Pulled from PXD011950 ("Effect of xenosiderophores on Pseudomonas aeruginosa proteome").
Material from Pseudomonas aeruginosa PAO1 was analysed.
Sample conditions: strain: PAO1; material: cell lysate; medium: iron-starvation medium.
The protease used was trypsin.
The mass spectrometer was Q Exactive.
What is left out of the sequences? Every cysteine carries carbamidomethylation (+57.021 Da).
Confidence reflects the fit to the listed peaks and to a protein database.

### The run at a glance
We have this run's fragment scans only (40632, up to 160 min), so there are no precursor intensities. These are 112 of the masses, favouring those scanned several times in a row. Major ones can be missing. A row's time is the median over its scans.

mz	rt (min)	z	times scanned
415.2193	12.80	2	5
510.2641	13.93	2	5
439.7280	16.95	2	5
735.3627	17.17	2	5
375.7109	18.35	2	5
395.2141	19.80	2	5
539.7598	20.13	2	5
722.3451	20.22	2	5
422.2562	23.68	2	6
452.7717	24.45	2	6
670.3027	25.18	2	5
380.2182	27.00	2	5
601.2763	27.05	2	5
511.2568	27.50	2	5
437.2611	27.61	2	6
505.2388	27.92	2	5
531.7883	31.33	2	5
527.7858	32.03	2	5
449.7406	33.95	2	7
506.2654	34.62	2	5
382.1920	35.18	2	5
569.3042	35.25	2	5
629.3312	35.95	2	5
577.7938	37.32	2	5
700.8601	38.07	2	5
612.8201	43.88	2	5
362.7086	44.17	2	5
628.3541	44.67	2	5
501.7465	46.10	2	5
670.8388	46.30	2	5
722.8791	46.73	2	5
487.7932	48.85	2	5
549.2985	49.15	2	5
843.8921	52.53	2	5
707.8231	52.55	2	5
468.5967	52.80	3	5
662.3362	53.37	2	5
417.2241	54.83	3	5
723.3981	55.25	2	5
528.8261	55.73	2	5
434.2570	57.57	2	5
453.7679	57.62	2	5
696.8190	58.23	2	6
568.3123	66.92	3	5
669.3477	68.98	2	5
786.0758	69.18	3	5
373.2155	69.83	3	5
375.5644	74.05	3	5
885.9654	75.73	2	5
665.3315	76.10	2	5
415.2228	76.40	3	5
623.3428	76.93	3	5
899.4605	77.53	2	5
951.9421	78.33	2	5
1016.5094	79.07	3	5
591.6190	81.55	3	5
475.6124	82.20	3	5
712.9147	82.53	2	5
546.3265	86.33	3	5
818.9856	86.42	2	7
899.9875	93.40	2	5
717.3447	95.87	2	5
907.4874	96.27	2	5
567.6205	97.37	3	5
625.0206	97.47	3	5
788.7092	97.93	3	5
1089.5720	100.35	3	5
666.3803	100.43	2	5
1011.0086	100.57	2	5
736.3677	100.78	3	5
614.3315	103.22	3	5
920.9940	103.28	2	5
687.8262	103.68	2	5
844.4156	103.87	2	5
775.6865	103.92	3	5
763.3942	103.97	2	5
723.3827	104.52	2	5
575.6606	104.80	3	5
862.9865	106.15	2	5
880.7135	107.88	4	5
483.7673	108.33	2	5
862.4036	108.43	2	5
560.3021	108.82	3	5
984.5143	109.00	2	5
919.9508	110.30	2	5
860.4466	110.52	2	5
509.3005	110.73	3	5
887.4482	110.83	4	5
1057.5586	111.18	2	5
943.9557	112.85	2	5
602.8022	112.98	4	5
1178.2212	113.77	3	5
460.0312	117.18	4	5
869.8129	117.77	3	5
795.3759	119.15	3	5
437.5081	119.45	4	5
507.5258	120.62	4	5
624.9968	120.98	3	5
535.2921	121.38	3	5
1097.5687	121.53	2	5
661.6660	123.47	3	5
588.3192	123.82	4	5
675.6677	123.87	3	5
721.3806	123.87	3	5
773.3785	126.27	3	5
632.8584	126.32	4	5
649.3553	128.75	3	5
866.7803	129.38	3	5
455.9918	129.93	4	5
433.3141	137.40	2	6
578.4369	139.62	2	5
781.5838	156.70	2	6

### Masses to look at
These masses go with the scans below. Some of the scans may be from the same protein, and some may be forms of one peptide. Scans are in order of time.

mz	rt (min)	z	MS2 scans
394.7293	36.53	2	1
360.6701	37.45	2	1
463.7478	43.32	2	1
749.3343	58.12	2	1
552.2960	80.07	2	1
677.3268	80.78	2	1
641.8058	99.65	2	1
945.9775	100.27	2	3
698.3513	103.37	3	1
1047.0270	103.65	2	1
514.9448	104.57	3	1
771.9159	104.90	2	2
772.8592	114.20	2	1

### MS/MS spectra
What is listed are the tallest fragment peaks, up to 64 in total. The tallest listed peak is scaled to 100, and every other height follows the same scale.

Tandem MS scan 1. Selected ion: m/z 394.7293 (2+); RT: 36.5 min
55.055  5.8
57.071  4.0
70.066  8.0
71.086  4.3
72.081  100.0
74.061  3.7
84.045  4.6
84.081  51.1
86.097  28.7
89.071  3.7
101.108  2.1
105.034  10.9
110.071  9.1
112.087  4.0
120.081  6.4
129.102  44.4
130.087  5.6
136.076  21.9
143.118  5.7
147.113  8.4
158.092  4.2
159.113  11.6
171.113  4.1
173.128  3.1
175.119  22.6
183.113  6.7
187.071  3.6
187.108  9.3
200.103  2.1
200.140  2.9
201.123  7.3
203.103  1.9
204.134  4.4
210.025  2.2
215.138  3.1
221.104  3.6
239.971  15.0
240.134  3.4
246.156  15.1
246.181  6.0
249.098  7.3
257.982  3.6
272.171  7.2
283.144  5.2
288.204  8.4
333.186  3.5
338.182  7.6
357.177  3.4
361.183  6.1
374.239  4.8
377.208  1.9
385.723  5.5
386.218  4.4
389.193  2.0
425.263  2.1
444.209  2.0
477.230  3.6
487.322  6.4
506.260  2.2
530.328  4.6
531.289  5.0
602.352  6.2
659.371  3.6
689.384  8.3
Proposed peptide: VSDIGAVK
How sure: confident
Runners-up: -
Peak labels: {"imm. V": 72.081, "imm. K-NH3": 84.081, "y1-H2O": 129.102, "imm. L/I": 86.097, "a2": 159.113, "b2": 187.108, "y1": 147.113, "y7": 689.384, "y5": 487.322, "y6": 602.352, "y2": 246.181, "y1-NH3": 130.087, "precursor-H2O^2+": 385.723, "y4": 374.239, "precursor-NH3^2+": 386.218, "internal-DIGA": 357.177, "imm. K": 101.108}

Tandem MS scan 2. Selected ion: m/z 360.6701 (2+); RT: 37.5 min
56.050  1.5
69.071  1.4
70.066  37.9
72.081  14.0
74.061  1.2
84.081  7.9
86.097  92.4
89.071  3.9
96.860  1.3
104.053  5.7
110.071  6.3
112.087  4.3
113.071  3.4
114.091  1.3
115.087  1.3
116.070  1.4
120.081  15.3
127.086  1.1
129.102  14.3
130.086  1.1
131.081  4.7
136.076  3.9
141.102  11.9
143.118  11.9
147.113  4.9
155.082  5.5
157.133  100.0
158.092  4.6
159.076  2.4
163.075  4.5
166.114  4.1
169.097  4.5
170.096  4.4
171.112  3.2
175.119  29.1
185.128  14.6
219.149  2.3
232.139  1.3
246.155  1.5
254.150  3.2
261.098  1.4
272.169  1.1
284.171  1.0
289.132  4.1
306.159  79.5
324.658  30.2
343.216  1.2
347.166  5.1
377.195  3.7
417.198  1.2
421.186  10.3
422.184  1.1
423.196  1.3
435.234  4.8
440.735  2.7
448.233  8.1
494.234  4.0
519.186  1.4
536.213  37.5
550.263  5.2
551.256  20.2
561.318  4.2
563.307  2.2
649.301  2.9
Proposed peptide: no reliable match

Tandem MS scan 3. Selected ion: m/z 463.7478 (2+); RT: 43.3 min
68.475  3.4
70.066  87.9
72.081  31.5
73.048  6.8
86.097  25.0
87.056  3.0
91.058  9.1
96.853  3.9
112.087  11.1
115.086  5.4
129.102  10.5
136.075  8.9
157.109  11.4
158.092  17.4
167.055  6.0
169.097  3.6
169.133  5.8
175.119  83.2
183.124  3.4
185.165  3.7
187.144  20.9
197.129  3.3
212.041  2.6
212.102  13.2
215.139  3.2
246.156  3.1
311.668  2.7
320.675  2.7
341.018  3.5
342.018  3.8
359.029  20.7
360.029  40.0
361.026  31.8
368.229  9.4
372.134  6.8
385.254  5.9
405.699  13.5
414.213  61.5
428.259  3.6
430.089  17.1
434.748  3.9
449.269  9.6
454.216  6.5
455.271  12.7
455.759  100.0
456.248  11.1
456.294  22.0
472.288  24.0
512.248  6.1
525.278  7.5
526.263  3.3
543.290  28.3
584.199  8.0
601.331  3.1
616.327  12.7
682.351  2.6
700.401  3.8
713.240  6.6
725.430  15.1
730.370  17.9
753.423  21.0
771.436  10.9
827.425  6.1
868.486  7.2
Proposed peptide: VPNCPIAR
How sure: confident
Runners-up: -
Peak labels: {"imm. P": 70.066, "y1": 175.119, "y7^2+": 414.213, "imm. V": 72.081, "imm. L/I": 86.097, "y4": 456.294, "y6": 730.370, "y1-NH3": 158.092, "y7-NH3^2+": 405.699, "internal-PN": 212.102, "y5": 616.327, "y1-H2O": 157.109, "imm. R-NH3": 112.087, "internal-PNC": 372.134, "y7": 827.425, "a2": 169.133, "b2": 197.129, "y2": 246.156, "imm. N": 87.056}
Looks chimeric with: RAVESPLR [z=2] - y3 385.254, y4 472.288, b5 543.290, y5 601.331, y6 700.401, b7 753.423, y7 771.436

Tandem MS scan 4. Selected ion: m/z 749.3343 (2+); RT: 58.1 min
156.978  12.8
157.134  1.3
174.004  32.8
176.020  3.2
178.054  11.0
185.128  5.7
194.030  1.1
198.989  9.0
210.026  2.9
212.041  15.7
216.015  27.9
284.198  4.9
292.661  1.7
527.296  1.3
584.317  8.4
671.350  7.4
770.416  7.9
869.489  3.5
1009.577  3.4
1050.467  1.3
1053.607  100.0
Proposed peptide: none found

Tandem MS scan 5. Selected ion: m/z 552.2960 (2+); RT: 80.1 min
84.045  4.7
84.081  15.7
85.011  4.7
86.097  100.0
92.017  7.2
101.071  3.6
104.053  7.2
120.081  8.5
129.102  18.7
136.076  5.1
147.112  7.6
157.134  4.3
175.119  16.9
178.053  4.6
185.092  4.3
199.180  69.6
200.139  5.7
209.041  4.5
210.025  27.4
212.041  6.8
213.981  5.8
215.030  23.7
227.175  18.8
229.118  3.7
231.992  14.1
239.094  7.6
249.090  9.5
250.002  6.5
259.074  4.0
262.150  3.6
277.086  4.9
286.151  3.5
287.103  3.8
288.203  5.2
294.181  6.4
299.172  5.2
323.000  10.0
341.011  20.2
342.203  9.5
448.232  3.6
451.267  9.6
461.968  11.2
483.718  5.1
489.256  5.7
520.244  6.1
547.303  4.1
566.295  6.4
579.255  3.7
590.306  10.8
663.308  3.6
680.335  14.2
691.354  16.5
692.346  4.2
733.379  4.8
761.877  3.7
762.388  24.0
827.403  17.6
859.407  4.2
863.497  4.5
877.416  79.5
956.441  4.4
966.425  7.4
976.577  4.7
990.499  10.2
Proposed peptide: LLDATTWQR
How sure: confident
Runners-up: -
Peak labels: {"imm. L/I": 86.097, "y7": 877.416, "a2": 199.180, "y6": 762.388, "b2": 227.175, "y1": 175.119, "y5": 691.354, "y4": 590.306, "y8": 990.499, "b3": 342.203, "y3": 489.256, "imm. Q-NH3": 84.045, "y7-H2O": 859.407, "internal-LD": 229.118, "imm. Q": 101.071, "y2-NH3": 286.151}

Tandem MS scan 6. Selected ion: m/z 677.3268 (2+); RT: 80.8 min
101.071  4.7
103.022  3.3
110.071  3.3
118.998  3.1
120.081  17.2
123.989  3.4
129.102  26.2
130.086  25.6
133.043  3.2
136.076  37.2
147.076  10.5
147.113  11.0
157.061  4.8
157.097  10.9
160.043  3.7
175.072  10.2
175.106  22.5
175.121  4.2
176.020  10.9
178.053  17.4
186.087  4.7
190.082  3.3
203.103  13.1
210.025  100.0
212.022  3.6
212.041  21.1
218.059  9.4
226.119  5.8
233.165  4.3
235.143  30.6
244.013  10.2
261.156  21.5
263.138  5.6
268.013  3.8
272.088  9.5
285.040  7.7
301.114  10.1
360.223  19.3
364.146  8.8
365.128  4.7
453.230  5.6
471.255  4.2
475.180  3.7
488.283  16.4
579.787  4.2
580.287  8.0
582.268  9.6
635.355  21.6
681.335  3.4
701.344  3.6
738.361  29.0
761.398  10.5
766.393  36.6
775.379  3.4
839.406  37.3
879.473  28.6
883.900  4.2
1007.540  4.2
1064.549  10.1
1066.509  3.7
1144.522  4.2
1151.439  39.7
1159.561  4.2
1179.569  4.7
Proposed peptide: SSDGQLMFQVNK
How sure: confident
Runners-up: -
Peak labels: {"y6": 766.393, "y7": 879.473, "y1-H2O": 129.102, "y1-NH3": 130.086, "y5": 635.355, "y2": 261.156, "y3": 360.223, "imm. F": 120.081, "y4": 488.283, "y1": 147.113, "a2": 147.076, "b2": 175.072, "internal-DGQ": 301.114, "y9": 1064.549, "b3-H2O": 272.088, "b2-H2O": 157.061, "imm. Q": 101.071, "y10": 1179.569, "y8": 1007.540, "y4-NH3": 471.255, "b5": 475.180}

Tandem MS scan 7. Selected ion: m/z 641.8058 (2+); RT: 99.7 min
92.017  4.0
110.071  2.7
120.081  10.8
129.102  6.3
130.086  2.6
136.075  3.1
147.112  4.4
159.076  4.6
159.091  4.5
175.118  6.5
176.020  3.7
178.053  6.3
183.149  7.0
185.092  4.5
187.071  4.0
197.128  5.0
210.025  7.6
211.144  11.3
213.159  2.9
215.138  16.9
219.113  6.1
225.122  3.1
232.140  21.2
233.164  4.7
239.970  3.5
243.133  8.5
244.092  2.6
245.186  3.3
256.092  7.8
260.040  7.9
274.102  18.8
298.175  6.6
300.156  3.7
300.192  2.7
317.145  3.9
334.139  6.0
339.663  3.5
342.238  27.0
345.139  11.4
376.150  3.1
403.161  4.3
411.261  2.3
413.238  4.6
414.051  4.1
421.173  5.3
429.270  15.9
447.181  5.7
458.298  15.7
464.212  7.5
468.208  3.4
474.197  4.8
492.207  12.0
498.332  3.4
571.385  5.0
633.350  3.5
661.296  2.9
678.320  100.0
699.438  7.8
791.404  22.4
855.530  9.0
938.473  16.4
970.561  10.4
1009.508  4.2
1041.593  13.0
Proposed peptide: ASDAFIPSFDGR
How sure: confident
Runners-up: -
Peak labels: {"y6": 678.320, "y7": 791.404, "y2": 232.140, "b3": 274.102, "y8": 938.473, "b5": 492.207, "b4": 345.139, "internal-IP": 211.144, "imm. F": 120.081, "b3-H2O": 256.092, "a5": 464.212, "internal-IP-CO": 183.149, "internal-IPS": 298.175, "y1": 175.118, "internal-AF": 219.113, "internal-DAF": 334.139, "internal-SDAF": 421.173, "b5-H2O": 474.197, "b2": 159.076, "internal-PS": 185.092, "y9": 1009.508, "internal-DA": 187.071, "a4": 317.145, "y6^2+": 339.663, "y6-NH3": 661.296}
Looks chimeric with: ELADGVQLPTLK [z=2] - y1 147.112, b2 243.133, y4 458.298, y6 699.438, y8 855.530, y9 970.561, y10 1041.593

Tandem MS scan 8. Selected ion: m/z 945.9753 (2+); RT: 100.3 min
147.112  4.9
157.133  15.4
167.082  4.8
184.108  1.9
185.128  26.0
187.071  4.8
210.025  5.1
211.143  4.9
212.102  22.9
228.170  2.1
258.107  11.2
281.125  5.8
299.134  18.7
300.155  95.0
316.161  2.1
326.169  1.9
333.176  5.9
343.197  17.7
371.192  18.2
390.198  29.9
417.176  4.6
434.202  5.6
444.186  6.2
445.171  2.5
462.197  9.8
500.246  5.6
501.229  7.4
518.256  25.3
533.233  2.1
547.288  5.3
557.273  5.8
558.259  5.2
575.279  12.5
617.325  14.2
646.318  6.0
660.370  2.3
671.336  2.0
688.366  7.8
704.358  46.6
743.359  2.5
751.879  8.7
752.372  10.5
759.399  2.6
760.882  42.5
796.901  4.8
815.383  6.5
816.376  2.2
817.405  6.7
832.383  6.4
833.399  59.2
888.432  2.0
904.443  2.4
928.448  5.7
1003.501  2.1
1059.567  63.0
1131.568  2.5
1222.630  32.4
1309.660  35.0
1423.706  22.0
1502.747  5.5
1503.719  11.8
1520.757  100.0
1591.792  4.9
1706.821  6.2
Proposed peptide: LADAPNSYLLESVQGGEK
How sure: confident
Runners-up: -
Peak labels: {"y14": 1520.757, "b3": 300.155, "y10": 1059.567, "y8": 833.399, "y7": 704.358, "y14^2+": 760.882, "y12": 1309.660, "y11": 1222.630, "y4": 390.198, "b2": 185.128, "y5": 518.256, "internal-PN": 212.102, "y13": 1423.706, "internal-PNS": 299.134, "b4": 371.192, "a4": 343.197, "a2": 157.133, "y6": 617.325, "internal-PNSYL": 575.279, "y14-NH3": 1503.719, "internal-ADA": 258.107, "y14-NH3^2+": 752.372, "internal-PNSY": 462.197, "y14-H2O^2+": 751.879, "internal-PNSYLL": 688.366, "y5-NH3": 501.229, "y8-H2O": 815.383, "b8": 832.383, "y16": 1706.821, "y3": 333.176, "internal-PNS-H2O": 281.125, "b9-NH3": 928.448, "y5-H2O": 500.246, "y14-H2O": 1502.747, "y1": 147.112, "y15": 1591.792, "internal-AD": 187.071, "y8-NH3": 816.376, "internal-PN-CO": 184.108}

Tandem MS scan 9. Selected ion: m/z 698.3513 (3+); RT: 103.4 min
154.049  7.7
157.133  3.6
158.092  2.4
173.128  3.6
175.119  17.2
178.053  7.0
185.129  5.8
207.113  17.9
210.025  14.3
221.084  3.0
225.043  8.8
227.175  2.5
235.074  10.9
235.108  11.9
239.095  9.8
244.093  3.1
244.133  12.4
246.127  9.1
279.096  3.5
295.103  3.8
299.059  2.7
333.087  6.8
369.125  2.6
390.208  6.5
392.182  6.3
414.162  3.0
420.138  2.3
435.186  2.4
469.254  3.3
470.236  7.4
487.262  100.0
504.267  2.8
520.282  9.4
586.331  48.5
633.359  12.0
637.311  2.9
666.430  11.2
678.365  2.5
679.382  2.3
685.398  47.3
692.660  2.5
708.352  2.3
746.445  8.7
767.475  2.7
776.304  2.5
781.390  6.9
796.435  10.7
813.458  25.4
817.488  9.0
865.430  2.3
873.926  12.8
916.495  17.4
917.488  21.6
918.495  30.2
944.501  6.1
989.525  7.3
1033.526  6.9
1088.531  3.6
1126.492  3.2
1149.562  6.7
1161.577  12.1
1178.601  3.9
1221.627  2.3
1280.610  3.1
Proposed peptide: IKDYILAGDCMQVVPSQR
How sure: probable
Runners-up: -
Peak labels: {"y4": 487.262, "y5": 586.331, "y6": 685.398, "y7": 813.458, "y1": 175.119, "y4^2+": 244.133, "b5": 633.359, "y7-NH3": 796.435, "b4": 520.282, "b7": 817.488, "b6": 746.445, "y4-NH3": 470.236, "b9": 989.525, "internal-GDC": 333.087, "b10": 1149.562, "y3": 390.208, "internal-DYI": 392.182, "y8": 944.501, "internal-LA": 185.129, "internal-LA-CO": 157.133, "internal-DY": 279.096, "y4-H2O": 469.254, "internal-AGD": 244.093, "b11": 1280.610, "internal-IL": 227.175, "y1-NH3": 158.092, "internal-CMQ": 420.138}

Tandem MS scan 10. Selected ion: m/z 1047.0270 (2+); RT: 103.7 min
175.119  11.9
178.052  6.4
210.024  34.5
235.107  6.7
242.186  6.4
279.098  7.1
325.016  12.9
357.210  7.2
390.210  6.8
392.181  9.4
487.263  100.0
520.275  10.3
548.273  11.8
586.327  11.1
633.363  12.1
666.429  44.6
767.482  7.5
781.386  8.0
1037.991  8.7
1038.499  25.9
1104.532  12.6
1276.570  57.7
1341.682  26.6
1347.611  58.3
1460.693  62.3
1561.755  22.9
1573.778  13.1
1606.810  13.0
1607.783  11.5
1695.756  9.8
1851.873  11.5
Same neutral mass as scan 9, in a different charge state and at about the same time. Shared peaks include scan 9's b4, b5, y1, y3, y4 and y5.
Proposed peptide: IKDYILAGDCMQVVPSQR
How sure: confident
Runners-up: -
Peak labels: {"y4": 487.263, "y13": 1460.693, "y12": 1347.611, "y11": 1276.570, "precursor-NH3^2+": 1038.499, "y14": 1573.778, "b14": 1606.810, "y9": 1104.532, "b5": 633.363, "y1": 175.119, "y16": 1851.873, "y5": 586.327, "b4": 520.275, "internal-DYI": 392.181, "b3": 357.210, "internal-DY": 279.098, "y3": 390.210, "b2": 242.186}

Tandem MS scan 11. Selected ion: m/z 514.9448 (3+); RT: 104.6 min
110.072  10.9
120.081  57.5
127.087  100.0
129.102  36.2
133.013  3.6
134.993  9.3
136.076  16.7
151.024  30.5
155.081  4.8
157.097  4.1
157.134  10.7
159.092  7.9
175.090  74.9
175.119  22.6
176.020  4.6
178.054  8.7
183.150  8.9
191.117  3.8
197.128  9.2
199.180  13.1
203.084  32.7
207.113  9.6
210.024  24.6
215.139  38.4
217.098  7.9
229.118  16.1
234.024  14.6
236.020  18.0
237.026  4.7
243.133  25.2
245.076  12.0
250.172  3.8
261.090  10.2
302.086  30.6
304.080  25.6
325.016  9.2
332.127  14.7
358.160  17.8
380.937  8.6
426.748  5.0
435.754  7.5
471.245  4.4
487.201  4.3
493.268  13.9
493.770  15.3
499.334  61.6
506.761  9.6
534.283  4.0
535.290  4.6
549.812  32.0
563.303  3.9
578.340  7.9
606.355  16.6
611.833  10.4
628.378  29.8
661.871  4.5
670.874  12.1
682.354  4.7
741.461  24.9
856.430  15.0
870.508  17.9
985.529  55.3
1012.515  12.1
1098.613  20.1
Proposed peptide: AMEIIDELEPVKR
How sure: confident
Runners-up: -
Peak labels: {"a2": 175.090, "y4": 499.334, "y8": 985.529, "b2": 203.084, "y9^2+": 549.812, "y5": 628.378, "y6": 741.461, "y1": 175.119, "y9": 1098.613, "y7": 870.508, "internal-IDE": 358.160, "y10^2+": 606.355, "y8^2+ isotope": 493.770, "b3": 332.127, "y8^2+": 493.268, "y11^2+": 670.874, "y7^2+": 435.754, "y7-H2O^2+": 426.748, "y11-H2O^2+": 661.871, "internal-EIID": 471.245, "internal-DELE": 487.201, "y4^2+": 250.172}

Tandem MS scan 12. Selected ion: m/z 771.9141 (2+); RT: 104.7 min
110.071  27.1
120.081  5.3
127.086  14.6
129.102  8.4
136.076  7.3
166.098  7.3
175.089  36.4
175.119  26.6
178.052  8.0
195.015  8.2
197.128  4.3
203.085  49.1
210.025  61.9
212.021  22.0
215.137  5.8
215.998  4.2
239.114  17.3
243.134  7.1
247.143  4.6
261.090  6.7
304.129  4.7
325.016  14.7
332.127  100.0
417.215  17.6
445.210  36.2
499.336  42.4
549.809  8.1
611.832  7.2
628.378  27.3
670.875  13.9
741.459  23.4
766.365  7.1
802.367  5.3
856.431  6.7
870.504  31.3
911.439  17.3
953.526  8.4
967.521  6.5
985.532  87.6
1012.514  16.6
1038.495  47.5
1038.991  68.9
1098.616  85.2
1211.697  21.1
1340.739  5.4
Same neutral mass as scan 11, at another charge and at about the same time. The peaks in common include scan 11's y4, y5, y6, y7, y8, y9, y9^2+ and y11^2+.
Proposed peptide: AMEIIDELEPVKR
How sure: confident
Runners-up: -
Peak labels: {"b3": 332.127, "y8": 985.532, "y9": 1098.616, "b2": 203.085, "y4": 499.336, "a2": 175.089, "b4": 445.210, "y7": 870.504, "y5": 628.378, "y1": 175.119, "y6": 741.459, "y10": 1211.697, "a4": 417.215, "y11^2+": 670.875, "y9^2+": 549.809, "internal-EI": 243.134, "internal-ME": 261.090, "y8-H2O": 967.521, "internal-EI-CO": 215.137, "y11": 1340.739, "b7": 802.367, "a3": 304.129, "internal-PV": 197.128}

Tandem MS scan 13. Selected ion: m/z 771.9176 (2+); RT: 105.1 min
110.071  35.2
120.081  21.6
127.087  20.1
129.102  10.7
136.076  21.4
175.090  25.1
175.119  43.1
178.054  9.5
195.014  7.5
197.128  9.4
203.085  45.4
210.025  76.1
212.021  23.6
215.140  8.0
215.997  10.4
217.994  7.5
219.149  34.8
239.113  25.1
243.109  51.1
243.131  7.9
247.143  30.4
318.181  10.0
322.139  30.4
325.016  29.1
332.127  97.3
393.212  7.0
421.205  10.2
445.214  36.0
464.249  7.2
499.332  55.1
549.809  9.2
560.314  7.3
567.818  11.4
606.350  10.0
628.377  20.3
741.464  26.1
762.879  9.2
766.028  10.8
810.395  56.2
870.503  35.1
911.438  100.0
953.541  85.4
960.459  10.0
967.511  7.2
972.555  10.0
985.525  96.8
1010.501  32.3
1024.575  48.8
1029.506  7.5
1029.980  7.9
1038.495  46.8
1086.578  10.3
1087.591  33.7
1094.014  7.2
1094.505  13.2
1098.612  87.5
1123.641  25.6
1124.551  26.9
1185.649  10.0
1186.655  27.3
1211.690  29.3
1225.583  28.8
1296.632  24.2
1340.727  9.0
Same precursor as scan 12 and at about the same time. Shared peaks include scan 12's y5, y6, y7, y8, y9, y9^2+, y10 and y11.
Proposed peptide: AMEIIDELEPVKR
How sure: confident
Runners-up: -
Peak labels: {"b3": 332.127, "y8": 985.525, "y9": 1098.612, "y4": 499.332, "b2": 203.085, "y1": 175.119, "b4": 445.214, "y7": 870.503, "y10": 1211.690, "y6": 741.464, "a2": 175.090, "y5": 628.377, "y10^2+": 606.350, "y9^2+": 549.809, "y11": 1340.727, "y8-H2O": 967.511}

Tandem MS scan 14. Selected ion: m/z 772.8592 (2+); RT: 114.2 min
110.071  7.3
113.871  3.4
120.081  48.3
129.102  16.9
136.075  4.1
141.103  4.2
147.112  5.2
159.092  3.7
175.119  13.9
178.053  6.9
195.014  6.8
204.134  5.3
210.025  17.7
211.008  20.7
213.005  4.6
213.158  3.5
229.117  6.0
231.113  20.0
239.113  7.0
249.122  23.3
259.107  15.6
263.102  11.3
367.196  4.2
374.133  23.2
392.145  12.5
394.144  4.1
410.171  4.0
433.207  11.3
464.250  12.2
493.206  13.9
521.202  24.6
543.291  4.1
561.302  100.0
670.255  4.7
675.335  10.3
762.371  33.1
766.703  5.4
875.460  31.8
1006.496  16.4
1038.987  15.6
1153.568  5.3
Proposed peptide: EFDFMISNPPYGK
How sure: confident
Runners-up: -
Peak labels: {"y5": 561.302, "imm. F": 120.081, "y7": 762.371, "y8": 875.460, "b4-H2O": 521.202, "a2": 249.122, "b3-H2O": 374.133, "y1-H2O": 129.102, "y9": 1006.496, "b2-H2O": 259.107, "b3": 392.145, "y4": 464.250, "internal-FD": 263.102, "y10": 1153.568, "y2": 204.134, "y1": 147.112, "b5": 670.255, "y3": 367.196, "imm. Y": 136.075, "internal-DFM": 394.144, "internal-FDF": 410.171}

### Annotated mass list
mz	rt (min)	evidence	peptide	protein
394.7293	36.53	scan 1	VSDIGAVK	trpE
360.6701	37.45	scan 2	unknown	-
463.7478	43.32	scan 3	VPNCPIAR	YrdC-like domain-containing protein (Q9HZ41)
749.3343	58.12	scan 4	unknown	-
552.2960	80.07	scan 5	LLDATTWQR	site-specific DNA-methyltransferase (adenine-specific) (Q9I0A7)
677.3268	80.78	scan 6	SSDGQLMFQVNK	site-specific DNA-methyltransferase (adenine-specific) (Q9I0A7)
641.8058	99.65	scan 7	ASDAFIPSFDGR	site-specific DNA-methyltransferase (adenine-specific) (Q9I0A7)
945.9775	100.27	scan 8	LADAPNSYLLESVQGGEK	trpE
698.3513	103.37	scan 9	IKDYILAGDCMQVVPSQR	trpE
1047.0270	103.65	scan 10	IKDYILAGDCMQVVPSQR	trpE
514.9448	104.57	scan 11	AMEIIDELEPVKR	trpE
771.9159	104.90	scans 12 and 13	AMEIIDELEPVKR	trpE
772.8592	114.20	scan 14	EFDFMISNPPYGK	site-specific DNA-methyltransferase (adenine-specific) (Q9I0A7)

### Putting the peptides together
- Scans 1, 8, 9, 10, 11, 12 and 13: 4 peptides of Anthranilate synthase component 1 (trpE, P20580). These scans cover residues 37-54, 233-250, 350-357 and 408-420 of its 492 residues.
- Scans 5, 6, 7 and 14: 4 peptides of site-specific DNA-methyltransferase (adenine-specific) (PA2735, Q9I0A7). These scans cover residues 310-322, 358-369, 599-607 and 679-690 of its 792 residues.